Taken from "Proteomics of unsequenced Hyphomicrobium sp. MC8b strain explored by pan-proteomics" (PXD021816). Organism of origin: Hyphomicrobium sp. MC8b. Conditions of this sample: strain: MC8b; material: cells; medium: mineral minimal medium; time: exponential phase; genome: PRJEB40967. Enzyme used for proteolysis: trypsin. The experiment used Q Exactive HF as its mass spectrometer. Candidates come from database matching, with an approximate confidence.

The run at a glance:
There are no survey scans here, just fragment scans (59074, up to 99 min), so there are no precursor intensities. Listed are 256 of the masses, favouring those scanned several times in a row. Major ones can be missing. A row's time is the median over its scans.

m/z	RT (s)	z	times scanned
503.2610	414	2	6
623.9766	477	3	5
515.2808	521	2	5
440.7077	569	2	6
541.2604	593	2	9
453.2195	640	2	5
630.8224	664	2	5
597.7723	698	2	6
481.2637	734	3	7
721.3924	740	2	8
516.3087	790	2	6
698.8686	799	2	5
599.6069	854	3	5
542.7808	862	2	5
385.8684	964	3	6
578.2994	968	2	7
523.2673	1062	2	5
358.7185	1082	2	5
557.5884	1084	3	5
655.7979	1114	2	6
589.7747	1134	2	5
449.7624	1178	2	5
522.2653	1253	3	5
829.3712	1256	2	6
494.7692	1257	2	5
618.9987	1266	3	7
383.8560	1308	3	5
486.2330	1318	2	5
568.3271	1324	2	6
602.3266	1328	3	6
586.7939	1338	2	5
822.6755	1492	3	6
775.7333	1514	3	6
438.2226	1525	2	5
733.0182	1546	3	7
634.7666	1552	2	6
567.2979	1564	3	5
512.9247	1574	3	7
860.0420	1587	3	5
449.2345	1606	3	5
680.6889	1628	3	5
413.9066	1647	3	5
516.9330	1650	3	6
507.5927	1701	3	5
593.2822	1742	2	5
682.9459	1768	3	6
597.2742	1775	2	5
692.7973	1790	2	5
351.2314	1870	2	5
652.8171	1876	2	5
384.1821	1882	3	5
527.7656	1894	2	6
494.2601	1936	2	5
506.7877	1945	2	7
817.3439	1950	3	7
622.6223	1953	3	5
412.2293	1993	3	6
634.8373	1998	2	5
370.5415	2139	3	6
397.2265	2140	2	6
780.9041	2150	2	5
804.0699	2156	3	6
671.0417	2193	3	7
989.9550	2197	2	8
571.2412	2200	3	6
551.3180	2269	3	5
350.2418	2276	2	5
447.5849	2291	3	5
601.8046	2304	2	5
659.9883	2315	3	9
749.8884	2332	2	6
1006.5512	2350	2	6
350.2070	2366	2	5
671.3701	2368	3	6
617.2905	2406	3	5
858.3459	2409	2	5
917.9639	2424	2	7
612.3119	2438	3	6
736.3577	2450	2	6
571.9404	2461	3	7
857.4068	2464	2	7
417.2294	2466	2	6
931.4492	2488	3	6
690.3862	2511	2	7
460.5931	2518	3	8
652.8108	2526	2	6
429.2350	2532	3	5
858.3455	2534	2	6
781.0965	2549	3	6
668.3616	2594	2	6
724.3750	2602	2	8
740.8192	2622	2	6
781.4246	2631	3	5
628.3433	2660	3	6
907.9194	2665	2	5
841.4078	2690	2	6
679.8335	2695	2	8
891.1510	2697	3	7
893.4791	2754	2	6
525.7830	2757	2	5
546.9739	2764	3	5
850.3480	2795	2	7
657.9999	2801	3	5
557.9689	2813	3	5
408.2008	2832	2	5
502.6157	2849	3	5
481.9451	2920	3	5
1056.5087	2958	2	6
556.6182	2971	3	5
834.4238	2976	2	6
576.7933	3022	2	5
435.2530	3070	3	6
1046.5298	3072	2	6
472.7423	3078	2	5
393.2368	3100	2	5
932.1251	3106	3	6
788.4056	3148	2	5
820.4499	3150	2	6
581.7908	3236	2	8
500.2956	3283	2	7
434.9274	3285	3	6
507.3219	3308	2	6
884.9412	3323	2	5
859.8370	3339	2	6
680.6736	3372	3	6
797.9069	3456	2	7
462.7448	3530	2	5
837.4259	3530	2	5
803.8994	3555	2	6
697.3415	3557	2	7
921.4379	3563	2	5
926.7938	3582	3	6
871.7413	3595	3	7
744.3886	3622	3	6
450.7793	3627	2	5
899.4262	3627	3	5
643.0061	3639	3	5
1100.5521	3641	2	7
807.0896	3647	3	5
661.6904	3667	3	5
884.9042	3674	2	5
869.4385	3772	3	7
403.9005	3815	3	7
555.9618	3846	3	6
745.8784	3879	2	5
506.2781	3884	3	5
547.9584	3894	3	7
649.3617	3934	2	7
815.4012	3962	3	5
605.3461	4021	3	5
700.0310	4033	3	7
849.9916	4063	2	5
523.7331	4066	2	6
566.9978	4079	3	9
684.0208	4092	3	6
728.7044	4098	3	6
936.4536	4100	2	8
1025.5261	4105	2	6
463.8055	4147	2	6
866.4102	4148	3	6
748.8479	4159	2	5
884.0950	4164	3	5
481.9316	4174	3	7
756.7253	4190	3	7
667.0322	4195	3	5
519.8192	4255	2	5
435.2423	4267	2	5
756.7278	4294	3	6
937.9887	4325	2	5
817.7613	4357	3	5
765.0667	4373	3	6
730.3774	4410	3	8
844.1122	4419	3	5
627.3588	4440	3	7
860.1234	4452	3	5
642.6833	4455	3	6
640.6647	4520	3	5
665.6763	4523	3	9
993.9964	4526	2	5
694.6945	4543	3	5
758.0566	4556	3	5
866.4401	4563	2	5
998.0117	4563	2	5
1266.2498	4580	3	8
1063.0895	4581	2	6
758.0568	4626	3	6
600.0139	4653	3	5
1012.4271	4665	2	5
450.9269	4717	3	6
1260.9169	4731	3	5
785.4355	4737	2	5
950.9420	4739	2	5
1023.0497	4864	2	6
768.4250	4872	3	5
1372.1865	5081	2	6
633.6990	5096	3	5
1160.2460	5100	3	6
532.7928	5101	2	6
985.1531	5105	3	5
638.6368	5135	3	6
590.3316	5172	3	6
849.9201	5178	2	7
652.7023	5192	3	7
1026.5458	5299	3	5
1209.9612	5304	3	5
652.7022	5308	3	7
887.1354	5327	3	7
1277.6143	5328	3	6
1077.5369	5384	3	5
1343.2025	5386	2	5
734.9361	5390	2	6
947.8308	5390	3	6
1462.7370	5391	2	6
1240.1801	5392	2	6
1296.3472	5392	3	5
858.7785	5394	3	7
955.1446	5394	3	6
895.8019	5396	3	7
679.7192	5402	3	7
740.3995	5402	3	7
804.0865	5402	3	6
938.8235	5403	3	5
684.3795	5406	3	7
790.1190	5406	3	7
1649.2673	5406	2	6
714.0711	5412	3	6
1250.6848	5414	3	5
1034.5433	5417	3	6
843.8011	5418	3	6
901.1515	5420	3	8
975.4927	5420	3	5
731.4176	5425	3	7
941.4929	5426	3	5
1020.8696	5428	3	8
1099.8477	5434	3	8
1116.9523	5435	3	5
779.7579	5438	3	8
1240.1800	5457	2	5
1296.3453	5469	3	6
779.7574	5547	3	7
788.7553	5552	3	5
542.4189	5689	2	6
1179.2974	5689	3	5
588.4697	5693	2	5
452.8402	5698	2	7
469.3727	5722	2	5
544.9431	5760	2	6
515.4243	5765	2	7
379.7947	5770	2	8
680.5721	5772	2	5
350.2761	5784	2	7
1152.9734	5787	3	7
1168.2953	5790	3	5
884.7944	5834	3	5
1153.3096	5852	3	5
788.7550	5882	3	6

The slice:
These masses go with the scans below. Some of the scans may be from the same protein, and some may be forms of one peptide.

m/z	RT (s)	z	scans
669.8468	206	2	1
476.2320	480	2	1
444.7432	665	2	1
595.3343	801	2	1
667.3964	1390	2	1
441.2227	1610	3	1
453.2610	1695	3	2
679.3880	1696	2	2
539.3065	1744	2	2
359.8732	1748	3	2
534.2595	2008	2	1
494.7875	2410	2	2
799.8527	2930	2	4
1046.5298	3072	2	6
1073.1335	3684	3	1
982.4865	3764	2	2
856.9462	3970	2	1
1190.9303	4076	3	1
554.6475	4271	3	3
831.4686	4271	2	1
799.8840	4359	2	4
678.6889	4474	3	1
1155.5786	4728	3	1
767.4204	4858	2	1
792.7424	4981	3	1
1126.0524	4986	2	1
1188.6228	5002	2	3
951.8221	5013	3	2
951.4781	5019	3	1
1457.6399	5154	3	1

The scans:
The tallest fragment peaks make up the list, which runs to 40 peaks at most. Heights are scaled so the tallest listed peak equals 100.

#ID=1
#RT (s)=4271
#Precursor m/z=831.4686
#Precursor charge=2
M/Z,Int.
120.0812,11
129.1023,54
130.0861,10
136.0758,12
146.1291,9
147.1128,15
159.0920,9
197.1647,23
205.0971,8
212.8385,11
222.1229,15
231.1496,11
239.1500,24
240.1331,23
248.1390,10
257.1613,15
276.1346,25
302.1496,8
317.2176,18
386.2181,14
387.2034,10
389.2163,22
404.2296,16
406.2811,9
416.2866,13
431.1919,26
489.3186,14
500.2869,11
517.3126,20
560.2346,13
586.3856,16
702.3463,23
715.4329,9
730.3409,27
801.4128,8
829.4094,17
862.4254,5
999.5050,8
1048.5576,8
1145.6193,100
Ion assignments:
m/z 147.11: y1 +K
m/z 317.22: y3 +GL
m/z 416.29: y4 +V
m/z 586.39: y6 +GL
m/z 715.43: y7 +E
m/z 1048.56: y10 +GFE
m/z 1145.62: y11 +P
m/z 257.16: b2 +KQ
m/z 404.23: b3 +F
m/z 517.31: b4 +I
m/z 129.10: y1-H2O
m/z 130.09: y1-NH3
m/z 239.15: b2-H2O
m/z 240.13: b2-NH3
m/z 386.22: b3-H2O
m/z 387.20: b3-NH3
m/z 500.29: b4-NH3
m/z 489.32: a4
m/z 205.10: int GF
m/z 248.14: int QF-CO
m/z 276.13: int QF
m/z 302.15: int PGF
m/z 389.22: int QFI
m/z 431.19: int PGFE
m/z 560.23: int PGFEE
m/z 120.08: F immonium
Rank 1: KQFIPGFEEGLVGLK
Estimated probability: 0.99
Source protein: Trigger factor (tig, A0A1I7NGF0, Hyphomicrobium facile)

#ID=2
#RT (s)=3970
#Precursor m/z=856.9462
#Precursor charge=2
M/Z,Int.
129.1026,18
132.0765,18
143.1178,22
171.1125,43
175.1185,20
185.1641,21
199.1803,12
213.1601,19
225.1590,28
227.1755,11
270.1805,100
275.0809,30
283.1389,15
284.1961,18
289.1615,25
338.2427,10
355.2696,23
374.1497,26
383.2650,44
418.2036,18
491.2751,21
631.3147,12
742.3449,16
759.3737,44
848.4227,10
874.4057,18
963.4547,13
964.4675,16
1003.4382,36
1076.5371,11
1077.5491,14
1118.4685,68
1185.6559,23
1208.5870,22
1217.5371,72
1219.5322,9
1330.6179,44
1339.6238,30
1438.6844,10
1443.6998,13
Ion assignments:
m/z 175.12: y1 +R
m/z 289.16: y2 +N
m/z 418.20: y3 +E
m/z 631.31: y5 +NV
m/z 759.37: y6 +Q
m/z 874.41: y7 +D
m/z 1003.44: y8 +E
m/z 1118.47: y9 +D
m/z 1217.54: y10 +V
m/z 1330.62: y11 +L
m/z 1443.70: y12 +I
m/z 171.11: b2 +GL
m/z 270.18: b3 +V
m/z 383.27: b4 +I
m/z 742.34: y6-NH3
m/z 143.12: a2
m/z 355.27: a4
m/z 848.42: p-NH3++
m/z 185.16: int LV-CO
m/z 199.18: int IL-CO
m/z 213.16: int LV
m/z 227.18: int IL
Rank 1: GLVILVDEDQNVENR
Estimated probability: 0.99
Source protein: Heat-inducible transcription repressor HrcA (hrcA, A0A1I7NTB7, Hyphomicrobium facile)

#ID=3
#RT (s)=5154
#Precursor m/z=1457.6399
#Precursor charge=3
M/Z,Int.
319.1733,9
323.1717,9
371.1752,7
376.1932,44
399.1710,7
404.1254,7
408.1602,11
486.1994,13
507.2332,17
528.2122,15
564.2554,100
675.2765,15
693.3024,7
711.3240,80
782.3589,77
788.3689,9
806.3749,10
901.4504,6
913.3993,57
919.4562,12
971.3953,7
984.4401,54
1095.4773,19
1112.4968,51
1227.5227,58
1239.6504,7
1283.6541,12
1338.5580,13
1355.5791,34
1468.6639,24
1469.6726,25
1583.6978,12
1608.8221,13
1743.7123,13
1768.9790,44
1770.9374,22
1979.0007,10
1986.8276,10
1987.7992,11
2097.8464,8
Ion assignments:
m/z 319.17: y3 +GSR
m/z 376.19: y4 +G
m/z 507.23: y5 +M
m/z 564.26: y6 +G
m/z 711.32: y7 +F
m/z 782.36: y8 +A
m/z 913.40: y9 +M
m/z 984.44: y10 +A
m/z 1112.50: y11 +Q
m/z 1227.52: y12 +D
m/z 1355.58: y13 +Q
m/z 1468.66: y14 +L
m/z 1583.70: y15 +D
m/z 1743.71: y16 +C[Carbamidomethyl]
m/z 1986.83: y19 +GGE
m/z 806.37: b7
m/z 919.46: b8 +L
m/z 1283.65: b11 +INH
m/z 1608.82: b14 +PLD
m/z 1979.00: b17 +C[Carbamidomethyl]PI
m/z 1095.48: y11-NH3
m/z 1338.56: y13-NH3
m/z 2097.85: y20-NH3
m/z 399.17: b4-H2O
m/z 528.21: b5-H2O
m/z 675.28: b6-H2O
m/z 788.37: b7-H2O
m/z 901.45: b8-H2O
m/z 371.18: int C[Carbamidomethyl]PI
m/z 404.13: int C[Carbamidomethyl]DQ
m/z 408.16: int MEF
m/z 486.20: int PLDC[Carbamidomethyl]
m/z 1469.67: y14 M+1
Rank 1: EGVMEFLLINHPLDC[Carbamidomethyl]PIC[Carbamidomethyl]DQGGEC[Carbamidomethyl]DLQDQAMAFGMGGSR with an M+3 precursor
Estimated probability: 0.95
Source protein: NADH-quinone oxidoreductase (SAMN04488557_2061, A0A1I7NG55, Hyphomicrobium facile)

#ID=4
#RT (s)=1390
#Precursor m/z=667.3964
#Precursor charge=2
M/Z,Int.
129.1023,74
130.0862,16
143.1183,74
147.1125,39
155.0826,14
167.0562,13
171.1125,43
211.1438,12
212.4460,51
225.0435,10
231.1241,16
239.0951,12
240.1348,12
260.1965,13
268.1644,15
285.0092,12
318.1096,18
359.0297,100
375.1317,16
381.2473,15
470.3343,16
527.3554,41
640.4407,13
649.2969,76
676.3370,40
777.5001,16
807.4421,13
Ion assignments:
m/z 147.11: y1 +K
m/z 260.20: y2 +I
m/z 470.33: y4 +PL
m/z 527.36: y5 +G
m/z 640.44: y6 +I
m/z 777.50: y7 +H
m/z 171.11: b2 +AV
m/z 807.44: b7
m/z 129.10: y1-H2O
m/z 130.09: y1-NH3
m/z 676.34: b6-H2O
m/z 143.12: a2
m/z 155.08: int GP
m/z 211.14: int PL
m/z 268.16: int IGP
m/z 381.25: int IGPL
Rank 1: AVEEKHIGPLIK
Estimated probability: 0.99
Source protein: NADH-quinone oxidoreductase (SAMN04488557_2061, A0A1I7NG55, Hyphomicrobium facile)

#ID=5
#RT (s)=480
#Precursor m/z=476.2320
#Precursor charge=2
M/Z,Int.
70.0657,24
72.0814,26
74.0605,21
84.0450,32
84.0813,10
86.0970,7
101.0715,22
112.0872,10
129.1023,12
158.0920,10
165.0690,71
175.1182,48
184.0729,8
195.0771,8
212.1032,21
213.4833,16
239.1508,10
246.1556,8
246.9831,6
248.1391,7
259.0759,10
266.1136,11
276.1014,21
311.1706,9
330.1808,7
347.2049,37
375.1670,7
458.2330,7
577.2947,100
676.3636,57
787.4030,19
Ion assignments:
m/z 175.12: y1 +R
m/z 246.16: y2 +A
m/z 347.20: y3 +T
m/z 577.29: y5 +TE
m/z 676.36: y6 +V
m/z 276.10: b2 +M[Oxidation]Q
m/z 375.17: b3 +V
m/z 158.09: y1-NH3
m/z 330.18: y3-NH3
m/z 458.23: y4-H2O
m/z 787.40: y7-NH3
m/z 212.10: b2-CH4SO
m/z 259.08: b2-NH3
m/z 311.17: b3-CH4SO
m/z 72.08: V immonium
m/z 74.06: T immonium
m/z 84.05: E-H2O immonium
m/z 101.07: Q immonium
m/z 112.09: R-NH3 immonium
Rank 1: M[Oxidation]QVTETAR
Estimated probability: 0.99
Source protein: Trigger factor (tig, A0A1I7NGF0, Hyphomicrobium facile)

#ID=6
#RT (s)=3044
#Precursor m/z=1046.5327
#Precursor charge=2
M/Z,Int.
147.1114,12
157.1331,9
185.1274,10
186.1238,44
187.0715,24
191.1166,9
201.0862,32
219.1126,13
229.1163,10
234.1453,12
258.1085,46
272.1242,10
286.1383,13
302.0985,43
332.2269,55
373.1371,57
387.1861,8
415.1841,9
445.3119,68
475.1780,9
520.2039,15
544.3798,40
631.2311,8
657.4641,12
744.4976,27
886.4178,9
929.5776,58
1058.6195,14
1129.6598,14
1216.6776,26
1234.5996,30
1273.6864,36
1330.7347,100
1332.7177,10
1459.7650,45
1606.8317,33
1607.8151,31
Ion assignments:
m/z 147.11: y1 +K
m/z 332.23: y3 +GK
m/z 445.31: y4 +I
m/z 544.38: y5 +V
m/z 657.46: y6 +L
m/z 744.50: y7 +S
m/z 929.58: y9 +GQ
m/z 1058.62: y10 +E
m/z 1129.66: y11 +A
m/z 1216.68: y12 +S
m/z 1273.69: y13 +G
m/z 1330.73: y14 +G
m/z 1459.77: y15 +E
m/z 1606.83: y16 +F
m/z 229.12: b2 +ID
m/z 286.14: b3 +G
m/z 415.18: b4 +E
m/z 387.19: a4
m/z 186.12: int GK
m/z 187.07: int GE
m/z 191.12: int AF-CO
m/z 201.09: int EA
m/z 219.11: int AF
m/z 258.11: int GEA
m/z 302.10: int DGE
m/z 373.14: int DGEA
Rank 1: IDGEAFEGGSAEGQSLVIGKK
Estimated probability: 0.99
Source protein: Trigger factor (tig, A0A1I7NGF0, Hyphomicrobium facile)

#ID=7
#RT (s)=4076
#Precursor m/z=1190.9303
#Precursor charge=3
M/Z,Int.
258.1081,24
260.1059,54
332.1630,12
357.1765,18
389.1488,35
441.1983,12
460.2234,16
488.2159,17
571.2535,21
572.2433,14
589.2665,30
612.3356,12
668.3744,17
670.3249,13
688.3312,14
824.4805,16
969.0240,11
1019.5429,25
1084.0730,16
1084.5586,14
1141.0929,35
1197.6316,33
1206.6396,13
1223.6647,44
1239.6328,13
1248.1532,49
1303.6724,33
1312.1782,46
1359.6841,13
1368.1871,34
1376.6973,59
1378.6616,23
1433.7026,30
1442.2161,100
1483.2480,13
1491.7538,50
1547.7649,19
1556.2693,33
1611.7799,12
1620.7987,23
Ion assignments: no ion series assigned
Rank 1: no reliable match

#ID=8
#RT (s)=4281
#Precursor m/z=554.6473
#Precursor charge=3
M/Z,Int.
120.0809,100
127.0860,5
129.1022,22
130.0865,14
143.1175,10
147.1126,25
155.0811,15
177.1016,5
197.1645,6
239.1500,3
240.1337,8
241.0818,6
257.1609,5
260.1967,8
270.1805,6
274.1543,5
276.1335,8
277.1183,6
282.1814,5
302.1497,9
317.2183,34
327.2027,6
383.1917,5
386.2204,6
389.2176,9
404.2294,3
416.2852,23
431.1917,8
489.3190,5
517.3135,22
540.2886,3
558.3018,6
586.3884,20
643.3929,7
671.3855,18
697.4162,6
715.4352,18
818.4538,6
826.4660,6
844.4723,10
The same neutral mass as scan 1, in a different charge state and at about the same time. The peaks in common include scan 1's b2, b3, b4, y1, y3, y4, y6 and y7.
Ion assignments:
m/z 147.11: y1 +K
m/z 260.20: y2 +L
m/z 317.22: y3 +G
m/z 416.29: y4 +V
m/z 586.39: y6 +GL
m/z 715.44: y7 +E
m/z 844.47: y8 +E
m/z 257.16: b2 +KQ
m/z 404.23: b3 +F
m/z 517.31: b4 +I
m/z 671.39: b6 +PG
m/z 818.45: b7 +F
m/z 129.10: y1-H2O
m/z 130.09: y1-NH3
m/z 697.42: y7-H2O
m/z 826.47: y8-H2O
m/z 239.15: b2-H2O
m/z 240.13: b2-NH3
m/z 120.08: b2-H2O++
m/z 386.22: b3-H2O
m/z 489.32: a4
m/z 643.39: a6
m/z 127.09: int PG-CO
m/z 155.08: int PG
m/z 270.18: int GLV
m/z 276.13: int QF
m/z 277.12: int FE
m/z 302.15: int PGF
m/z 327.20: int GLVG
m/z 389.22: int QFI
m/z 431.19: int PGFE
Rank 1: KQFIPGFEEGLVGLK
Estimated probability: 0.99
Source protein: Trigger factor (tig, A0A1I7NGF0, Hyphomicrobium facile)

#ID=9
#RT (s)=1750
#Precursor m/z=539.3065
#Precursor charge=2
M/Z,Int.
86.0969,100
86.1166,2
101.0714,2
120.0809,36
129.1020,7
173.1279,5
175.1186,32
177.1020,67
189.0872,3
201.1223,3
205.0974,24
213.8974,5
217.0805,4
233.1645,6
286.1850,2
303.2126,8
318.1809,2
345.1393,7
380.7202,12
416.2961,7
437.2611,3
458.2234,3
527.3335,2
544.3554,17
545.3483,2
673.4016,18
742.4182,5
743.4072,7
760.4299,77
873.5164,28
Ion assignments:
m/z 175.12: y1 +R
m/z 303.21: y2 +K
m/z 416.30: y3 +I
m/z 544.36: y4 +Q
m/z 673.40: y5 +E
m/z 873.52: y7 +VT
m/z 437.26: y7++
m/z 205.10: b2 +GF
m/z 286.19: y2-NH3
m/z 527.33: y4-NH3
m/z 177.10: a2
m/z 173.13: int VT-CO
m/z 201.12: int VT
m/z 458.22: int VTEQ
m/z 86.10: L/I immonium
m/z 101.07: Q immonium
m/z 120.08: F immonium
Rank 1: GFVTEQIKR
Estimated probability: 0.99
Source protein: Trigger factor (tig, A0A1I7NGF0, Hyphomicrobium facile)

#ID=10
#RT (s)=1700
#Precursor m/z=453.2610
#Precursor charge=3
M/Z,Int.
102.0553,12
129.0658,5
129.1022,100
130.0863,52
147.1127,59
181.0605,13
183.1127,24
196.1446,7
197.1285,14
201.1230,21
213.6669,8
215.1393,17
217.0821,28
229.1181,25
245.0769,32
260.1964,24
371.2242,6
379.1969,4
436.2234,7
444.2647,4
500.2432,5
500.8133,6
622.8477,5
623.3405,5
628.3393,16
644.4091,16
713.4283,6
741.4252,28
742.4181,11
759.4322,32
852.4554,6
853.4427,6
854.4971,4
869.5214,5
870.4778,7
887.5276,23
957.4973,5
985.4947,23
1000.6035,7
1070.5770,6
Ion assignments:
m/z 147.11: y1 +K
m/z 260.20: y2 +I
m/z 644.41: y5 +RVQ[Deamidated]
m/z 759.43: y6 +D
m/z 887.53: y7 +K
m/z 444.26: y7++
m/z 1000.60: y8 +L
m/z 500.81: y8++
m/z 622.85: y10++ +DE
m/z 229.12: b2 +LD
m/z 870.48: b7
m/z 129.10: y1-H2O
m/z 130.09: y1-NH3
m/z 741.43: y6-H2O
m/z 742.42: y6-NH3
m/z 869.52: y7-H2O
m/z 852.46: b7-H2O
m/z 853.44: b7-NH3
m/z 201.12: a2
m/z 217.08: int DE-CO
m/z 245.08: int DE
m/z 500.24: int DRVQ[Deamidated]
m/z 102.06: E immonium
Rank 1: LDELKDRVQ[Deamidated]IK
Estimated probability: 0.95
Source protein: Trigger factor (tig, A0A1I7NGF0, Hyphomicrobium facile)

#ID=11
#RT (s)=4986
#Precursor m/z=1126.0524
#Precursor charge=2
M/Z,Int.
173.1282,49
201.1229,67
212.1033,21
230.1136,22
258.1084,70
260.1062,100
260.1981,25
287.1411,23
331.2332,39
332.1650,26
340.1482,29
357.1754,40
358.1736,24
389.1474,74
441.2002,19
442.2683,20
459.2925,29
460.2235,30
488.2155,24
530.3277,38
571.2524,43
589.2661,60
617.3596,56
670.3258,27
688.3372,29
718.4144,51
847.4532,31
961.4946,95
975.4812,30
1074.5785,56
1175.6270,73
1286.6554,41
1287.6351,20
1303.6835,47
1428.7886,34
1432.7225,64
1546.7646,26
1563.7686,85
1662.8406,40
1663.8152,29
Ion assignments: no ion series assigned
Rank 1: unidentified

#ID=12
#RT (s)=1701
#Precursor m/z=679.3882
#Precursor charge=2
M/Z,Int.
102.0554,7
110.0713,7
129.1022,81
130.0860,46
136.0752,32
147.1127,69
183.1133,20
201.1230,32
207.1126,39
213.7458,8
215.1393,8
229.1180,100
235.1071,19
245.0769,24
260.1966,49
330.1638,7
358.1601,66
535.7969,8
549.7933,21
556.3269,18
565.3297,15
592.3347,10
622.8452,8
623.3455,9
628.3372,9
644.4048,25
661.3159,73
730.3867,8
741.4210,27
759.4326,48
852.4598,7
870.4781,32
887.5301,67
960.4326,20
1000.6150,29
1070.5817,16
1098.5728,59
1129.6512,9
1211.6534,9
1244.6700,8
The same neutral mass as scan 10, in a different charge state and at about the same time. Recurring here: scan 10's b7, y1, y2, y5, y6, y7, y8 and y10++.
Ion assignments:
m/z 147.11: y1 +K
m/z 260.20: y2 +I
m/z 644.40: y5 +RVQ[Deamidated]
m/z 759.43: y6 +D
m/z 887.53: y7 +K
m/z 1000.62: y8 +L
m/z 1129.65: y9 +E
m/z 565.33: y9++
m/z 1244.67: y10 +D
m/z 622.85: y10++
m/z 229.12: b2 +LD
m/z 358.16: b3 +E
m/z 870.48: b7
m/z 1098.57: b9 +VQ[Deamidated]
m/z 549.79: b9++
m/z 1211.65: b10 +I
m/z 129.10: y1-H2O
m/z 130.09: y1-NH3
m/z 741.42: y6-H2O
m/z 556.33: y9-H2O++
m/z 852.46: b7-H2O
m/z 201.12: a2
m/z 330.16: a3
m/z 1070.58: a9
m/z 245.08: int DE
m/z 102.06: E immonium
m/z 623.35: y10++ M+1
Rank 1: LDELKDRVQ[Deamidated]IK
Estimated probability: 0.98
Source protein: Trigger factor (tig, A0A1I7NGF0, Hyphomicrobium facile)

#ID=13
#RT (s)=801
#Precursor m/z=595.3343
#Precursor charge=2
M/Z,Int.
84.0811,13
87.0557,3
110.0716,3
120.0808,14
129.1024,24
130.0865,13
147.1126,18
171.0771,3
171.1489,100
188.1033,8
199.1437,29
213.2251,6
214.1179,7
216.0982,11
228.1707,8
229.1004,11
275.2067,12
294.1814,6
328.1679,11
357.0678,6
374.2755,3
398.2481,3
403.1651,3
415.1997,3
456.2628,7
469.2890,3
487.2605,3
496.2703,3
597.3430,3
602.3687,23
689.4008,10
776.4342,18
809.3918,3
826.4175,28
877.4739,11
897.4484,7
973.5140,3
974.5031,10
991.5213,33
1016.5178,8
Ion assignments:
m/z 147.11: y1 +K
m/z 275.21: y2 +K
m/z 374.28: y3 +V
m/z 776.43: y7
m/z 877.47: y8 +T
m/z 991.52: y9 +N
m/z 496.27: y9++
m/z 199.14: b2 +VV
m/z 129.10: y1-H2O
m/z 130.09: y1-NH3
m/z 973.51: y9-H2O
m/z 974.50: y9-NH3
m/z 487.26: y9-H2O++
m/z 897.45: b9-H2O
m/z 171.15: a2
m/z 188.10: int NT-CO
m/z 214.12: int VN
m/z 216.10: int NT
m/z 228.17: int VK
m/z 403.17: int ASPM[Oxidation]
m/z 84.08: K-NH3 immonium
m/z 87.06: N immonium
Rank 1: VVNTASPM[Oxidation]VKK
Estimated probability: 0.98
Source protein: NADH-quinone oxidoreductase (SAMN04488557_2061, A0A1I7NG55, Hyphomicrobium facile)

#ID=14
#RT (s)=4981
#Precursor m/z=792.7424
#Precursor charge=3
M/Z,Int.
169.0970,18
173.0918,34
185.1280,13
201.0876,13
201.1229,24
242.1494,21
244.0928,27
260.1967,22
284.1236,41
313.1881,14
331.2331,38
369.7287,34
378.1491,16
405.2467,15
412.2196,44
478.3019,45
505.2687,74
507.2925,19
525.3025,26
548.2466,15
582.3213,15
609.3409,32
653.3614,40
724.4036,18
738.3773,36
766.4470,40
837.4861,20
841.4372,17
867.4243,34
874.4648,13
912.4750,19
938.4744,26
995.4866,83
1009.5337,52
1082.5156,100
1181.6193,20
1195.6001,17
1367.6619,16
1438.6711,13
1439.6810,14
Ion assignments: no ion series assigned
Rank 1: no peptide assigned

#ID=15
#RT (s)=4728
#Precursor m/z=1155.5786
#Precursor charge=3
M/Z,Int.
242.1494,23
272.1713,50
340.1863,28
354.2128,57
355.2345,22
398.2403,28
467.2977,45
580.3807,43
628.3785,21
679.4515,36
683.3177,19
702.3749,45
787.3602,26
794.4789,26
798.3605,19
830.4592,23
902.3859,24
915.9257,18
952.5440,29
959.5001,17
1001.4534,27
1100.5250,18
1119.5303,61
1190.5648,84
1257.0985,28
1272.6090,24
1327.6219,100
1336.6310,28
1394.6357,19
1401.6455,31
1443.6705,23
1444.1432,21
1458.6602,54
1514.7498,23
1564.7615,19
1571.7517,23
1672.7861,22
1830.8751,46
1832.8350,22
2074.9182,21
Ion assignments:
m/z 272.17: y2 +PR
m/z 830.46: y8
m/z 959.50: y9 +E
m/z 1119.53: y10 +C[Carbamidomethyl]
m/z 1190.56: y11 +A
m/z 1327.62: y12 +H
m/z 1458.66: y13 +M
m/z 1571.75: y14 +L
m/z 1672.79: y15 +T
m/z 1830.88: y17 +GT
m/z 915.93: y17++
m/z 2074.92: y19 +ED
m/z 467.30: y4-NH3
m/z 242.15: int QL
m/z 355.23: int QLI
Rank 1: [Acetyl]-PKQLIIDGAAIEVEDGTTLMHAC[Carbamidomethyl]EM[Oxidation]AGAVIPR
Estimated probability: 0.85
Competing matches: PK[Acetyl]QLIIDGAAIEVEDGTTLMHAC[Carbamidomethyl]EM[Oxidation]AGAVIPR (0.05)
Same sequence; the site is what is uncertain.
Source protein: a variant or close relative of NADH-quinone oxidoreductase (SAMN04488557_2061, A0A1I7NG55, Hyphomicrobium facile)

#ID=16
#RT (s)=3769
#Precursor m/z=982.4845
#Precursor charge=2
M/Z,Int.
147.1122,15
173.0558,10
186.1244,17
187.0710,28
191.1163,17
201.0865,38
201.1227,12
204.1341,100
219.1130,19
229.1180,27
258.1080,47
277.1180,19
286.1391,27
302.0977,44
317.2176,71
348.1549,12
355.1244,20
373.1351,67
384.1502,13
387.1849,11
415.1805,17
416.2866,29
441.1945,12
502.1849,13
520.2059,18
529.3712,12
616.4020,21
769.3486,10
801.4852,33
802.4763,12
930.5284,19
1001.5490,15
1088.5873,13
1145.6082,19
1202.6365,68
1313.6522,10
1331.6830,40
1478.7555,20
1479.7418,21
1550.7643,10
Against scan 6, the neutral mass is about 128.10 Da lighter. Recurring here: that scan's b2, b3, b4 and y1. Shifted by that mass: scan 6's y3 to 204.13 (y2 here), y4 to 317.22 (y3 here), y5 to 416.29 (y4 here), y6 to 529.37 (y5 here), y7 to 616.40 (y6 here).
Ion assignments:
m/z 147.11: y1 +K
m/z 204.13: y2 +G
m/z 317.22: y3 +I
m/z 416.29: y4 +V
m/z 529.37: y5 +L
m/z 616.40: y6 +S
m/z 801.49: y8 +GQ
m/z 930.53: y9 +E
m/z 1001.55: y10 +A
m/z 1088.59: y11 +S
m/z 1145.61: y12 +G
m/z 1202.64: y13 +G
m/z 1331.68: y14 +E
m/z 1478.76: y15 +F
m/z 229.12: b2 +ID
m/z 286.14: b3 +G
m/z 415.18: b4 +E
m/z 186.12: y2-H2O
m/z 1313.65: y14-H2O
m/z 201.12: a2
m/z 387.18: a4
m/z 173.06: int DG
m/z 187.07: int GE
m/z 191.12: int AF-CO
m/z 201.09: int EA
m/z 219.11: int AF
m/z 258.11: int GEA
m/z 277.12: int FE
m/z 302.10: int DGE
m/z 348.15: int EAF
m/z 373.14: int DGEA
Rank 1: IDGEAFEGGSAEGQSLVIGK
Estimated probability: 0.99
Source protein: Trigger factor (tig, A0A1I7NGF0, Hyphomicrobium facile)

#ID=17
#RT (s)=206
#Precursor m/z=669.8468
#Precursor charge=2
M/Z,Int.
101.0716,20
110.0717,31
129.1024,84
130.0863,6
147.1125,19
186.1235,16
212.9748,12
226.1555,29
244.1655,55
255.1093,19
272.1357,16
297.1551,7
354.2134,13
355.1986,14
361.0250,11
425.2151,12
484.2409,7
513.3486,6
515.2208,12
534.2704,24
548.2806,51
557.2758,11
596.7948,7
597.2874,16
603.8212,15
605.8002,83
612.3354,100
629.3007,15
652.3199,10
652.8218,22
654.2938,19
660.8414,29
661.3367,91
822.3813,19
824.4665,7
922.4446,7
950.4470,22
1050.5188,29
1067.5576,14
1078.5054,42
Ion assignments:
m/z 147.11: y1 +K
m/z 244.17: y2 +P
m/z 824.47: y7
m/z 1067.56: y9 +NE
m/z 612.34: y10++ +R
m/z 272.14: b2 +DR
m/z 515.22: b4 +NE
m/z 484.24: b8++
m/z 596.79: b10++ +QP
m/z 129.10: y1-H2O
m/z 130.09: y1-NH3
m/z 226.16: y2-H2O
m/z 354.21: y3-H2O
m/z 355.20: y3-NH3
m/z 603.82: y10-NH3++
m/z 255.11: b2-NH3
m/z 654.29: b5-NH3
m/z 822.38: b7-NH3
m/z 950.45: b8-NH3
m/z 1078.51: b9-NH3
m/z 660.84: p-H2O++
m/z 661.34: p-NH3++
m/z 297.16: int PAQ
m/z 425.22: int PAQQ
m/z 101.07: Q immonium
Rank 1: DRNERPAQQPK
Estimated probability: 0.99
Source protein: Trigger factor (tig, A0A1I7NGF0, Hyphomicrobium facile)

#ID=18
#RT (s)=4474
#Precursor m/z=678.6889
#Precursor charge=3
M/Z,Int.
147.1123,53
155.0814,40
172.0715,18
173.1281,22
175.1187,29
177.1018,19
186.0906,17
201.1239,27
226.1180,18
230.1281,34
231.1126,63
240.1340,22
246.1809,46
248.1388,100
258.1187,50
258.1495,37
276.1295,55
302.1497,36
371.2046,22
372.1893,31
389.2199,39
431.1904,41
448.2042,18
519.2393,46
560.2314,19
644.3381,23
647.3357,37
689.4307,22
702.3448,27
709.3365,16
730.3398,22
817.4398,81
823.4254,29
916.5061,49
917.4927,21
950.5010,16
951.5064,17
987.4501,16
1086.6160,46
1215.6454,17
Ion assignments:
m/z 147.11: y1 +K
m/z 448.20: y4 +GDE
m/z 519.24: y5 +A
m/z 647.34: y6 +K
m/z 817.44: y8 +GL
m/z 916.51: y9 +V
m/z 1086.62: y11 +GL
m/z 1215.65: y12 +E
m/z 823.43: y16++
m/z 276.13: b2 +QF
m/z 389.22: b3 +I
m/z 258.12: b2-H2O
m/z 371.20: b3-H2O
m/z 372.19: b3-NH3
m/z 987.45: b9-H2O
m/z 248.14: a2
m/z 155.08: int PG
m/z 302.15: int PGF
m/z 431.19: int PGFE
m/z 560.23: int PGFEE
Rank 1: QFIPGFEEGLVGLKAGDEK
Estimated probability: 0.99
Source protein: Trigger factor (tig, A0A1I7NGF0, Hyphomicrobium facile)

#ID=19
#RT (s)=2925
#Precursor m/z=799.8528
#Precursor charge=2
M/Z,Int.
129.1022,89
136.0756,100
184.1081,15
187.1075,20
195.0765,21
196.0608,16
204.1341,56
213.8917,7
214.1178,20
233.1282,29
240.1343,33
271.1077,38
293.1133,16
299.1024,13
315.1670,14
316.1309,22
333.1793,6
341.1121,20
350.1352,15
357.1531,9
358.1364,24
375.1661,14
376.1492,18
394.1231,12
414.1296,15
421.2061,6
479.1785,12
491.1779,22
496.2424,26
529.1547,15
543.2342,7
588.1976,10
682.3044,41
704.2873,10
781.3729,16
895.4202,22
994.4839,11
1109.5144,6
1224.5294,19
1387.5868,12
Ion assignments:
m/z 204.13: y2 +KG
m/z 333.18: y3 +E
m/z 496.24: y4 +Y
m/z 682.30: y6 +GE
m/z 781.37: y7 +V
m/z 895.42: y8 +N
m/z 994.48: y9 +V
m/z 1109.51: y10 +D
m/z 1224.53: y11 +D
m/z 1387.59: y12 +Y
m/z 375.17: b3 +NPY
m/z 704.29: b6 +DDV
m/z 187.11: y2-NH3
m/z 315.17: y3-H2O
m/z 195.08: b2-NH3
m/z 357.15: b3-H2O
m/z 358.14: b3-NH3
m/z 588.20: b5-NH3
m/z 184.11: a2
m/z 214.12: int VN
m/z 293.11: int EY
m/z 350.14: int GEY
m/z 376.15: int PYD
m/z 394.12: int YDD
m/z 421.21: int YEK
m/z 479.18: int GEYE
m/z 491.18: int PYDD
m/z 136.08: Y immonium
Rank 1: NPYDDVNVGEYEKG
Estimated probability: 0.99

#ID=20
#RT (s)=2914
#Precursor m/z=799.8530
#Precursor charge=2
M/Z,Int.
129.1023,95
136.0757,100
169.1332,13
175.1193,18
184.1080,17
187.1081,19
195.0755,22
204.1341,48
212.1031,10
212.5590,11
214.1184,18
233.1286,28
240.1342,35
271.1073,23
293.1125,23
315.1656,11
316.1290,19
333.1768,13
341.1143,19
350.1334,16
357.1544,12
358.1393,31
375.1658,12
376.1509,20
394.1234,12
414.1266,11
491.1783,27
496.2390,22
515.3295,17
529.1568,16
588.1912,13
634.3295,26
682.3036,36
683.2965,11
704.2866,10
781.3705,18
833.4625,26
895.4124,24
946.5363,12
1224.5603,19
Same precursor as scan 19 and at about the same time. Shared peaks include scan 19's b3, b6, y2, y3, y4, y6, y7 and y8.
Ion assignments:
m/z 204.13: y2 +KG
m/z 333.18: y3 +E
m/z 496.24: y4 +Y
m/z 682.30: y6 +GE
m/z 781.37: y7 +V
m/z 895.41: y8 +N
m/z 212.10: b2 +NP
m/z 375.17: b3 +Y
m/z 704.29: b6 +DDV
m/z 187.11: y2-NH3
m/z 315.17: y3-H2O
m/z 195.08: b2-NH3
m/z 357.15: b3-H2O
m/z 358.14: b3-NH3
m/z 588.19: b5-NH3
m/z 184.11: a2
m/z 214.12: int VN
m/z 293.11: int EY
m/z 350.13: int GEY
m/z 376.15: int PYD
m/z 394.12: int YDD
m/z 491.18: int PYDD
m/z 136.08: Y immonium
Rank 1: NPYDDVNVGEYEKG
Estimated probability: 0.99

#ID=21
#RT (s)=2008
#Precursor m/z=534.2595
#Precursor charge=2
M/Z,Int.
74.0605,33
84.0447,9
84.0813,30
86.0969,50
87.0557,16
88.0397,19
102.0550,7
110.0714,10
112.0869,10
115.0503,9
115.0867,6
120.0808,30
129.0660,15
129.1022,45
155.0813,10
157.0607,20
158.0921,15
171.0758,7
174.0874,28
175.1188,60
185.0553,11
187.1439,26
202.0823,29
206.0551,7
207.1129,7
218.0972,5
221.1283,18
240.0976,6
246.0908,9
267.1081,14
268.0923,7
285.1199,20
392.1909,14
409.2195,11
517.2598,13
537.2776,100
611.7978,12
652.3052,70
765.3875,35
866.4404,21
Ion assignments:
m/z 175.12: y1 +R
m/z 409.22: y3 +SF
m/z 537.28: y5 +GA
m/z 652.31: y6 +D
m/z 765.39: y7 +L
m/z 866.44: y8 +T
m/z 202.08: b2 +NS
m/z 158.09: y1-NH3
m/z 392.19: y3-NH3
m/z 185.06: b2-NH3
m/z 285.12: b3-H2O
m/z 87.06: a1
m/z 174.09: a2
m/z 129.07: int GA
m/z 74.06: T immonium
m/z 86.10: L/I immonium
m/z 88.04: D immonium
m/z 112.09: R-NH3 immonium
m/z 120.08: F immonium
Rank 1: NSTLDGASFR
Estimated probability: 0.99
Source protein: Pentapeptide repeat-containing protein (HYPDE_32218, N0B547, Hyphomicrobium denitrificans)

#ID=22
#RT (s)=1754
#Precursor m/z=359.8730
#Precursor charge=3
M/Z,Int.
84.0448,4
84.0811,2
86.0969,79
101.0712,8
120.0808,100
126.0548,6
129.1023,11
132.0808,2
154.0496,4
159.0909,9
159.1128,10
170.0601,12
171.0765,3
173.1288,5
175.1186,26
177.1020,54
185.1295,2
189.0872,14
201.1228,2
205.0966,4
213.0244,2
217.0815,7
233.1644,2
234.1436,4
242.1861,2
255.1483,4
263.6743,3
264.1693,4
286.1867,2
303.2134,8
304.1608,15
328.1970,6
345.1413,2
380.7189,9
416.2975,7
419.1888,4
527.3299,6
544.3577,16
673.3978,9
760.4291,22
The same neutral mass as scan 9, in a different charge state and at about the same time. Shared peaks include scan 9's b2, y1, y2, y3, y4 and y5.
Ion assignments:
m/z 175.12: y1 +R
m/z 303.21: y2 +K
m/z 416.30: y3 +I
m/z 544.36: y4 +Q
m/z 673.40: y5 +E
m/z 205.10: b2 +GF
m/z 286.19: y2-NH3
m/z 527.33: y4-NH3
m/z 264.17: y4-NH3++
m/z 328.20: y5-H2O++
m/z 177.10: a2
m/z 173.13: int VT-CO
m/z 201.12: int VT
m/z 242.19: int IK
m/z 84.04: E-H2O immonium
m/z 84.08: K-NH3 immonium
m/z 86.10: L/I immonium
m/z 101.07: Q immonium
m/z 120.08: F immonium
Rank 1: GFVTEQIKR
Estimated probability: 0.99
Source protein: Trigger factor (tig, A0A1I7NGF0, Hyphomicrobium facile)

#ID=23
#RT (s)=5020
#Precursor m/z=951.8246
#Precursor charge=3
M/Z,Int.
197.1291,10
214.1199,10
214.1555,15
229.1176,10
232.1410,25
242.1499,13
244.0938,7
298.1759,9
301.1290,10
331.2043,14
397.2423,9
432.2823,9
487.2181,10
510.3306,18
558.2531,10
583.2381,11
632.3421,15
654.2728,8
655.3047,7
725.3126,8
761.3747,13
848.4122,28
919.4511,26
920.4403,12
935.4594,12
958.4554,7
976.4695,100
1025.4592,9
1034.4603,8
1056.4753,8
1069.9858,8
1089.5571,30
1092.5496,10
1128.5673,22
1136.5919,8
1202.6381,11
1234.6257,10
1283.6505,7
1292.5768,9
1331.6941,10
Ion assignments:
m/z 331.20: y3 +GVR
m/z 632.34: y6 +TAE
m/z 761.37: y7 +E
m/z 848.41: y8 +S
m/z 919.45: y9 +A
m/z 976.47: y10 +G
m/z 1089.56: y11 +L
m/z 1202.64: y12 +L
m/z 1331.69: y13 +E
m/z 242.15: b2 +QL
m/z 655.30: b11++
m/z 958.46: y10-H2O
m/z 487.22: b4-NH3
m/z 558.25: b5-NH3
m/z 1292.58: b11-NH3
m/z 214.16: a2
m/z 229.12: int DI
m/z 244.09: int QD
Rank 1: QLFDAFESKQDIVELLGASETAEGVR with an M+1 precursor
Estimated probability: 0.90
Source protein: Heat-inducible transcription repressor HrcA (hrcA, A0A1I7NTB7, Hyphomicrobium facile)

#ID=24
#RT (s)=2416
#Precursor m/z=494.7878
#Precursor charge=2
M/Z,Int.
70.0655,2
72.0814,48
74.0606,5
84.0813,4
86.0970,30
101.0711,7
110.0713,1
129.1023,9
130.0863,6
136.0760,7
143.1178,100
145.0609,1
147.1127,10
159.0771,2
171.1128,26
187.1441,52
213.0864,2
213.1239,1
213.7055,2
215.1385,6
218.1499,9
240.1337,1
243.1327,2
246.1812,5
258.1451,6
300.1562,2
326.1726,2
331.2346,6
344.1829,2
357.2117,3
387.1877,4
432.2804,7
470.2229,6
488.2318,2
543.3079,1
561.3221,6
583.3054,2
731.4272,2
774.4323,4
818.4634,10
Ion assignments:
m/z 147.11: y1 +K
m/z 218.15: y2 +A
m/z 331.23: y3 +L
m/z 432.28: y4 +T
m/z 561.32: y5 +E
m/z 731.43: y7 +GL
m/z 818.46: y8 +S
m/z 171.11: b2 +AV
m/z 258.15: b3 +S
m/z 129.10: y1-H2O
m/z 130.09: y1-NH3
m/z 543.31: y5-H2O
m/z 357.21: y7-H2O++
m/z 240.13: b3-H2O
m/z 143.12: a2
m/z 145.06: int SG
m/z 187.14: int TL-CO
m/z 215.14: int TL
m/z 243.13: int LE
m/z 300.16: int GLE
m/z 326.17: int LET-H2O
m/z 344.18: int LET
m/z 387.19: int SGLE
m/z 72.08: V immonium
m/z 74.06: T immonium
m/z 84.08: K-NH3 immonium
m/z 86.10: L/I immonium
Rank 1: AVSGLETLAK
Estimated probability: 0.99
Source protein: NADH-quinone oxidoreductase (SAMN04488557_2061, A0A1I7NG55, Hyphomicrobium facile)

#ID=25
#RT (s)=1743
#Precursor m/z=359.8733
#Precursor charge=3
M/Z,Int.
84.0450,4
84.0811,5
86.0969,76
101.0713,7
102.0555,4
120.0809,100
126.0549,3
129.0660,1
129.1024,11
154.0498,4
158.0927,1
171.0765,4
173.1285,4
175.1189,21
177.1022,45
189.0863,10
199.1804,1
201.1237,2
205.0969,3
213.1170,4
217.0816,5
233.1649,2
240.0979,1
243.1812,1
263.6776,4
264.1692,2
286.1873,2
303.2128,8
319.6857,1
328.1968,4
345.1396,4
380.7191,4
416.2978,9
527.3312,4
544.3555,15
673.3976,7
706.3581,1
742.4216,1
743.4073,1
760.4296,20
The same neutral mass as scan 9, at another charge and at about the same time. Recurring here: scan 9's b2, y1, y2, y3, y4 and y5.
Ion assignments:
m/z 175.12: y1 +R
m/z 303.21: y2 +K
m/z 416.30: y3 +I
m/z 544.36: y4 +Q
m/z 673.40: y5 +E
m/z 205.10: b2 +GF
m/z 158.09: y1-NH3
m/z 286.19: y2-NH3
m/z 527.33: y4-NH3
m/z 264.17: y4-NH3++
m/z 328.20: y5-H2O++
m/z 177.10: a2
m/z 173.13: int VT-CO
m/z 201.12: int VT
m/z 84.05: E-H2O immonium
m/z 84.08: K-NH3 immonium
m/z 86.10: L/I immonium
m/z 101.07: Q immonium
m/z 102.06: E immonium
m/z 120.08: F immonium
Rank 1: GFVTEQIKR
Estimated probability: 0.99
Source protein: Trigger factor (tig, A0A1I7NGF0, Hyphomicrobium facile)

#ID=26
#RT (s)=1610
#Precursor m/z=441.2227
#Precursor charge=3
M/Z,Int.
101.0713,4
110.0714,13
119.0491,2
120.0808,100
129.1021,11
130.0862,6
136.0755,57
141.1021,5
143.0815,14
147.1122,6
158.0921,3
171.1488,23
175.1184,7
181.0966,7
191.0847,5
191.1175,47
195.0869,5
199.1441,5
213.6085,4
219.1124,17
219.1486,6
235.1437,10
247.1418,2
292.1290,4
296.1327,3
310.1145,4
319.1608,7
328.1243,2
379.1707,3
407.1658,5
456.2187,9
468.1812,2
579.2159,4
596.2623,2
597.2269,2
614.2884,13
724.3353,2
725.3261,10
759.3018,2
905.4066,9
Ion assignments:
m/z 147.11: y1 +K
m/z 319.16: y3 +GD
m/z 456.22: y4 +H
m/z 614.29: y6 +GT
m/z 905.41: y8 +YQ
m/z 219.11: b2 +AF
m/z 129.10: y1-H2O
m/z 130.09: y1-NH3
m/z 724.34: y7-H2O
m/z 725.33: y7-NH3
m/z 191.12: a2
m/z 171.15: int VV-CO
m/z 195.09: int HG
m/z 199.14: int VV
m/z 219.15: int FV-CO
m/z 247.14: int FV
m/z 292.13: int YQ
m/z 296.13: int GTH
m/z 310.11: int HGD
m/z 101.07: Q immonium
m/z 110.07: H immonium
m/z 120.08: F immonium
m/z 136.08: Y immonium
Rank 1: AFVVYQGTHGDK
Estimated probability: 0.99
Source protein: NADH-quinone oxidoreductase (SAMN04488557_2061, A0A1I7NG55, Hyphomicrobium facile)

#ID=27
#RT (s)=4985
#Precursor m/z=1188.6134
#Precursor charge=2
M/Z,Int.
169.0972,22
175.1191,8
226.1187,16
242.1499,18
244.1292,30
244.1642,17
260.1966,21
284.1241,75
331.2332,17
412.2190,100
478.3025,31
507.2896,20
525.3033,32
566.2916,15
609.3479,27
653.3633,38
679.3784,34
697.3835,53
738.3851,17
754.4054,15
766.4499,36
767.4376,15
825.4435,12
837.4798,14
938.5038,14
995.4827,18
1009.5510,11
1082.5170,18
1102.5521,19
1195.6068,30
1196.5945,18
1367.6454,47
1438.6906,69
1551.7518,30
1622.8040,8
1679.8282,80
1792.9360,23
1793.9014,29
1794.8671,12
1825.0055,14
Ion assignments: no ion series assigned
Rank 1: no confident match

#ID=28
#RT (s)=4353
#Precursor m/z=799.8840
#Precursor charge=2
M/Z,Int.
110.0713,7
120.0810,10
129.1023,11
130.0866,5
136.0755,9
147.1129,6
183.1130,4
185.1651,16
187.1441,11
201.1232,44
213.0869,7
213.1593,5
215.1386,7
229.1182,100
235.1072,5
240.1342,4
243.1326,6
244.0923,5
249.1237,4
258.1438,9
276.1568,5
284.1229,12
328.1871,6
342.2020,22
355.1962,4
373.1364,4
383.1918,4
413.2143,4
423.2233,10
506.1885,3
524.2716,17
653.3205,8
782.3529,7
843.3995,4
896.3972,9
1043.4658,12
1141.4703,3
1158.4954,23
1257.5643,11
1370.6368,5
Ion assignments:
m/z 147.11: y1 +K
m/z 276.16: y2 +E
m/z 423.22: y3 +F
m/z 524.27: y4 +T
m/z 782.35: y6 +EQ[Deamidated]
m/z 896.40: y7 +N
m/z 1043.47: y8 +F
m/z 1158.50: y9 +D
m/z 1257.56: y10 +V
m/z 1370.64: y11 +L
m/z 229.12: b2 +VE
m/z 342.20: b3 +L
m/z 129.10: y1-H2O
m/z 130.09: y1-NH3
m/z 258.14: y2-H2O
m/z 1141.47: y9-NH3
m/z 201.12: a2
m/z 185.17: int LV-CO
m/z 213.16: int LV
m/z 215.14: int EL-CO
m/z 243.13: int EL
m/z 244.09: int NE
m/z 249.12: int TF
m/z 328.19: int LVD
m/z 373.14: int NEQ[Deamidated]
m/z 506.19: int DFNE
m/z 120.08: F immonium
Rank 1: VELVDFNEQ[Deamidated]TFEK
Estimated probability: 0.98
Source protein: Trigger factor (tig, A0A1I7NGF0, Hyphomicrobium facile)

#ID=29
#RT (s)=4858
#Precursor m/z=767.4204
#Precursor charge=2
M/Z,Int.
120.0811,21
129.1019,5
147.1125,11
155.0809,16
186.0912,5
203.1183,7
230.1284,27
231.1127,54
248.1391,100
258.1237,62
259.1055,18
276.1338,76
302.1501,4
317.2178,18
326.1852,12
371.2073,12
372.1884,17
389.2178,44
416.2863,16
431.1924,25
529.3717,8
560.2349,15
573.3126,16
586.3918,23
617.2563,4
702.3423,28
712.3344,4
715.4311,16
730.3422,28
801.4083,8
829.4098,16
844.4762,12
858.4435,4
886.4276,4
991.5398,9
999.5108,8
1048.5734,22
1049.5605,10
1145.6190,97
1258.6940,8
Against scan 8, the neutral mass is about 128.09 Da lighter. Recurring here: scan 8's y1, y3, y4, y6, y7 and y8. Shifted by that mass: that scan's b3 to 276.13 (b2 here), b4 to 389.22 (b3 here).
Ion assignments:
m/z 147.11: y1 +K
m/z 317.22: y3 +GL
m/z 416.29: y4 +V
m/z 529.37: y5 +L
m/z 586.39: y6 +G
m/z 715.43: y7 +E
m/z 844.48: y8 +E
m/z 991.54: y9 +F
m/z 1048.57: y10 +G
m/z 1145.62: y11 +P
m/z 573.31: y11++
m/z 1258.69: y12 +I
m/z 276.13: b2 +QF
m/z 389.22: b3 +I
m/z 129.10: y1-H2O
m/z 258.12: b2-H2O
m/z 259.11: b2-NH3
m/z 371.21: b3-H2O
m/z 372.19: b3-NH3
m/z 248.14: a2
m/z 155.08: int PG
m/z 302.15: int PGF
m/z 431.19: int PGFE
m/z 560.23: int PGFEE
m/z 617.26: int PGFEEG
m/z 120.08: F immonium
Rank 1: QFIPGFEEGLVGLK
Estimated probability: 0.99
Source protein: Trigger factor (tig, A0A1I7NGF0, Hyphomicrobium facile)

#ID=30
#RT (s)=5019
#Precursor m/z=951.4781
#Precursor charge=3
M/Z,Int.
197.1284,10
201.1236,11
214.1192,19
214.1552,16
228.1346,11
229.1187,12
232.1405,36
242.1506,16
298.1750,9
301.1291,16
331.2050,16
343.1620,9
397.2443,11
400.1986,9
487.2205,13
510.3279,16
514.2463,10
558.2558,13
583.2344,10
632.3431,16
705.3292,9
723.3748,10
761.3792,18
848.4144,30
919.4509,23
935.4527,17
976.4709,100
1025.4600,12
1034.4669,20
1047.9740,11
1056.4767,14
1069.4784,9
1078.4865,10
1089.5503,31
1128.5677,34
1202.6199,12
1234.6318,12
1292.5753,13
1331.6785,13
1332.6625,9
Ion assignments:
m/z 331.21: y3 +GVR
m/z 632.34: y6 +TAE
m/z 761.38: y7 +E
m/z 848.41: y8 +S
m/z 919.45: y9 +A
m/z 976.47: y10 +G
m/z 1089.55: y11 +L
m/z 1202.62: y12 +L
m/z 1331.68: y13 +E
m/z 242.15: b2 +QL
m/z 487.22: b4-NH3
m/z 558.26: b5-NH3
m/z 705.33: b6-NH3
m/z 1292.58: b11-NH3
m/z 214.16: a2
m/z 201.12: int DI-CO
m/z 229.12: int DI
Rank 1: QLFDAFESKQDIVELLGASETAEGVR
Estimated probability: 0.90
Source protein: Heat-inducible transcription repressor HrcA (hrcA, A0A1I7NTB7, Hyphomicrobium facile)

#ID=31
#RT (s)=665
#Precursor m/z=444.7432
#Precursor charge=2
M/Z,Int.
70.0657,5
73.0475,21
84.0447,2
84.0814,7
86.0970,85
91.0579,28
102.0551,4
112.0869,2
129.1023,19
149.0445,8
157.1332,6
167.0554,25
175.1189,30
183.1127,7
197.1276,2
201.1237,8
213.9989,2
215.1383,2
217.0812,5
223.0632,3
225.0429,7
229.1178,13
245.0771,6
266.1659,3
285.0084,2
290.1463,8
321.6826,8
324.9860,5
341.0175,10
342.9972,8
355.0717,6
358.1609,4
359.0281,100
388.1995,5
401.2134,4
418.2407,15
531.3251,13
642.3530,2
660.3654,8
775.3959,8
Relative to scan 10, this peptide measures about 469.29 Da lighter. Recurring here: that scan's b2. Shifted by that mass, divided by the ion's charge: scan 10's y5 to 175.12 (y1 here), y6 to 290.15 (y2 here), y7 to 418.24 (y3 here), y8 to 531.33 (y4 here), y8++ to 266.17 (y4++ here).
Ion assignments:
m/z 175.12: y1 +R
m/z 290.15: y2 +D
m/z 418.24: y3 +K
m/z 531.33: y4 +L
m/z 266.17: y4++
m/z 660.37: y5 +E
m/z 775.40: y6 +D
m/z 388.20: y6++
m/z 229.12: b2 +LD
m/z 358.16: b3 +E
m/z 401.21: y3-NH3
m/z 642.35: y5-H2O
m/z 321.68: y5-H2O++
m/z 201.12: a2
m/z 217.08: int DE-CO
m/z 245.08: int DE
m/z 84.04: E-H2O immonium
m/z 84.08: K-NH3 immonium
m/z 86.10: L/I immonium
m/z 102.06: E immonium
m/z 112.09: R-NH3 immonium
Rank 1: LDELKDR
Estimated probability: 0.99
Source protein: Trigger factor (tig, A0A1I7NGF0, Hyphomicrobium facile)

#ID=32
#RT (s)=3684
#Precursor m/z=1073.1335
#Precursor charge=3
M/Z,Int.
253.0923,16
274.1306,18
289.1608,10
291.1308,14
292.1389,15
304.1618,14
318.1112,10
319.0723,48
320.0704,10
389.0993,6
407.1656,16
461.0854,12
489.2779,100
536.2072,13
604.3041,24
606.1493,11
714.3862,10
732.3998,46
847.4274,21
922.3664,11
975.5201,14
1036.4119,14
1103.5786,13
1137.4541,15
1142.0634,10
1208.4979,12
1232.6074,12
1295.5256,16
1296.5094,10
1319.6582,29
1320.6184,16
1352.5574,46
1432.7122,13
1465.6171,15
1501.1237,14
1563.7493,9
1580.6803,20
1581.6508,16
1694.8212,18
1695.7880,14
Ion assignments: no ion series assigned
Rank 1: unidentified

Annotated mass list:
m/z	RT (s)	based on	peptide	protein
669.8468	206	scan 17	DRNERPAQQPK	tig
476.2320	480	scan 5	M[Oxidation]QVTETAR	tig
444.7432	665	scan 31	LDELKDR	tig
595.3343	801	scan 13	VVNTASPM[Oxidation]VKK	NADH-quinone oxidoreductase (A0A1I7NG55)
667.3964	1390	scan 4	AVEEKHIGPLIK	NADH-quinone oxidoreductase (A0A1I7NG55)
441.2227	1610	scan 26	AFVVYQGTHGDK	NADH-quinone oxidoreductase (A0A1I7NG55)
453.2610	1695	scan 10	LDELKDRVQ[Deamidated]IK	tig
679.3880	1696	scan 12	LDELKDRVQ[Deamidated]IK	tig
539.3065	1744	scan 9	GFVTEQIKR	tig
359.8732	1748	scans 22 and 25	GFVTEQIKR	tig
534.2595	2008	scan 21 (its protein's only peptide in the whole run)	NSTLDGASFR	Pentapeptide repeat-containing protein (N0B547) (rests on one peptide)
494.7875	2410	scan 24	AVSGLETLAK	NADH-quinone oxidoreductase (A0A1I7NG55)
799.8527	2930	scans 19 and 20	NPYDDVNVGEYEKG	-
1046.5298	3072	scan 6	IDGEAFEGGSAEGQSLVIGKK	tig
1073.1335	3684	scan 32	unlabelled	-
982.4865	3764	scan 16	IDGEAFEGGSAEGQSLVIGK	tig
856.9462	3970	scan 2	GLVILVDEDQNVENR	hrcA
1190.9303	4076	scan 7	unlabelled	-
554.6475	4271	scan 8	KQFIPGFEEGLVGLK	tig
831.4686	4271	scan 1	KQFIPGFEEGLVGLK	tig
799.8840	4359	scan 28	VELVDFNEQ[Deamidated]TFEK	tig
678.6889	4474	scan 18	QFIPGFEEGLVGLKAGDEK	tig
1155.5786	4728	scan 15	[Acetyl]-PKQLIIDGAAIEVEDGTTLMHAC[Carbamidomethyl]EM[Oxidation]AGAVIPR (site uncertain)	a variant or close relative of NADH-quinone oxidoreductase (A0A1I7NG55)
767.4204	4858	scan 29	QFIPGFEEGLVGLK	tig
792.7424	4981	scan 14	unlabelled	-
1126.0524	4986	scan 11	unlabelled	-
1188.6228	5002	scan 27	unlabelled	-
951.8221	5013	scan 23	QLFDAFESKQDIVELLGASETAEGVR with an M+1 precursor	hrcA
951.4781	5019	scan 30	QLFDAFESKQDIVELLGASETAEGVR	hrcA
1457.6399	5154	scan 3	EGVMEFLLINHPLDC[Carbamidomethyl]PIC[Carbamidomethyl]DQGGEC[Carbamidomethyl]DLQDQAMAFGMGGSR with an M+3 precursor	NADH-quinone oxidoreductase (A0A1I7NG55)

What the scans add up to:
- Scans 1, 5, 6, 8, 9, 10, 12, 16, 17, 18, 22, 25, 28, 29 and 31: 11 peptides of Trigger factor (tig, A0A1I7NGF0, Hyphomicrobium facile). These scans cover residues 1-8, 32-42, 81-104, 182-221 and 276-284 of its 452 residues.
- Scans 2, 23 and 30: 2 peptides of Heat-inducible transcription repressor HrcA (hrcA, A0A1I7NTB7, Hyphomicrobium facile). These scans cover residues 161-175 and 270-295 of its 357 residues.
- Scans 3, 4, 13, 15, 24 and 26: 6 peptides of NADH-quinone oxidoreductase (SAMN04488557_2061, A0A1I7NG55, Hyphomicrobium facile) or of its close relatives.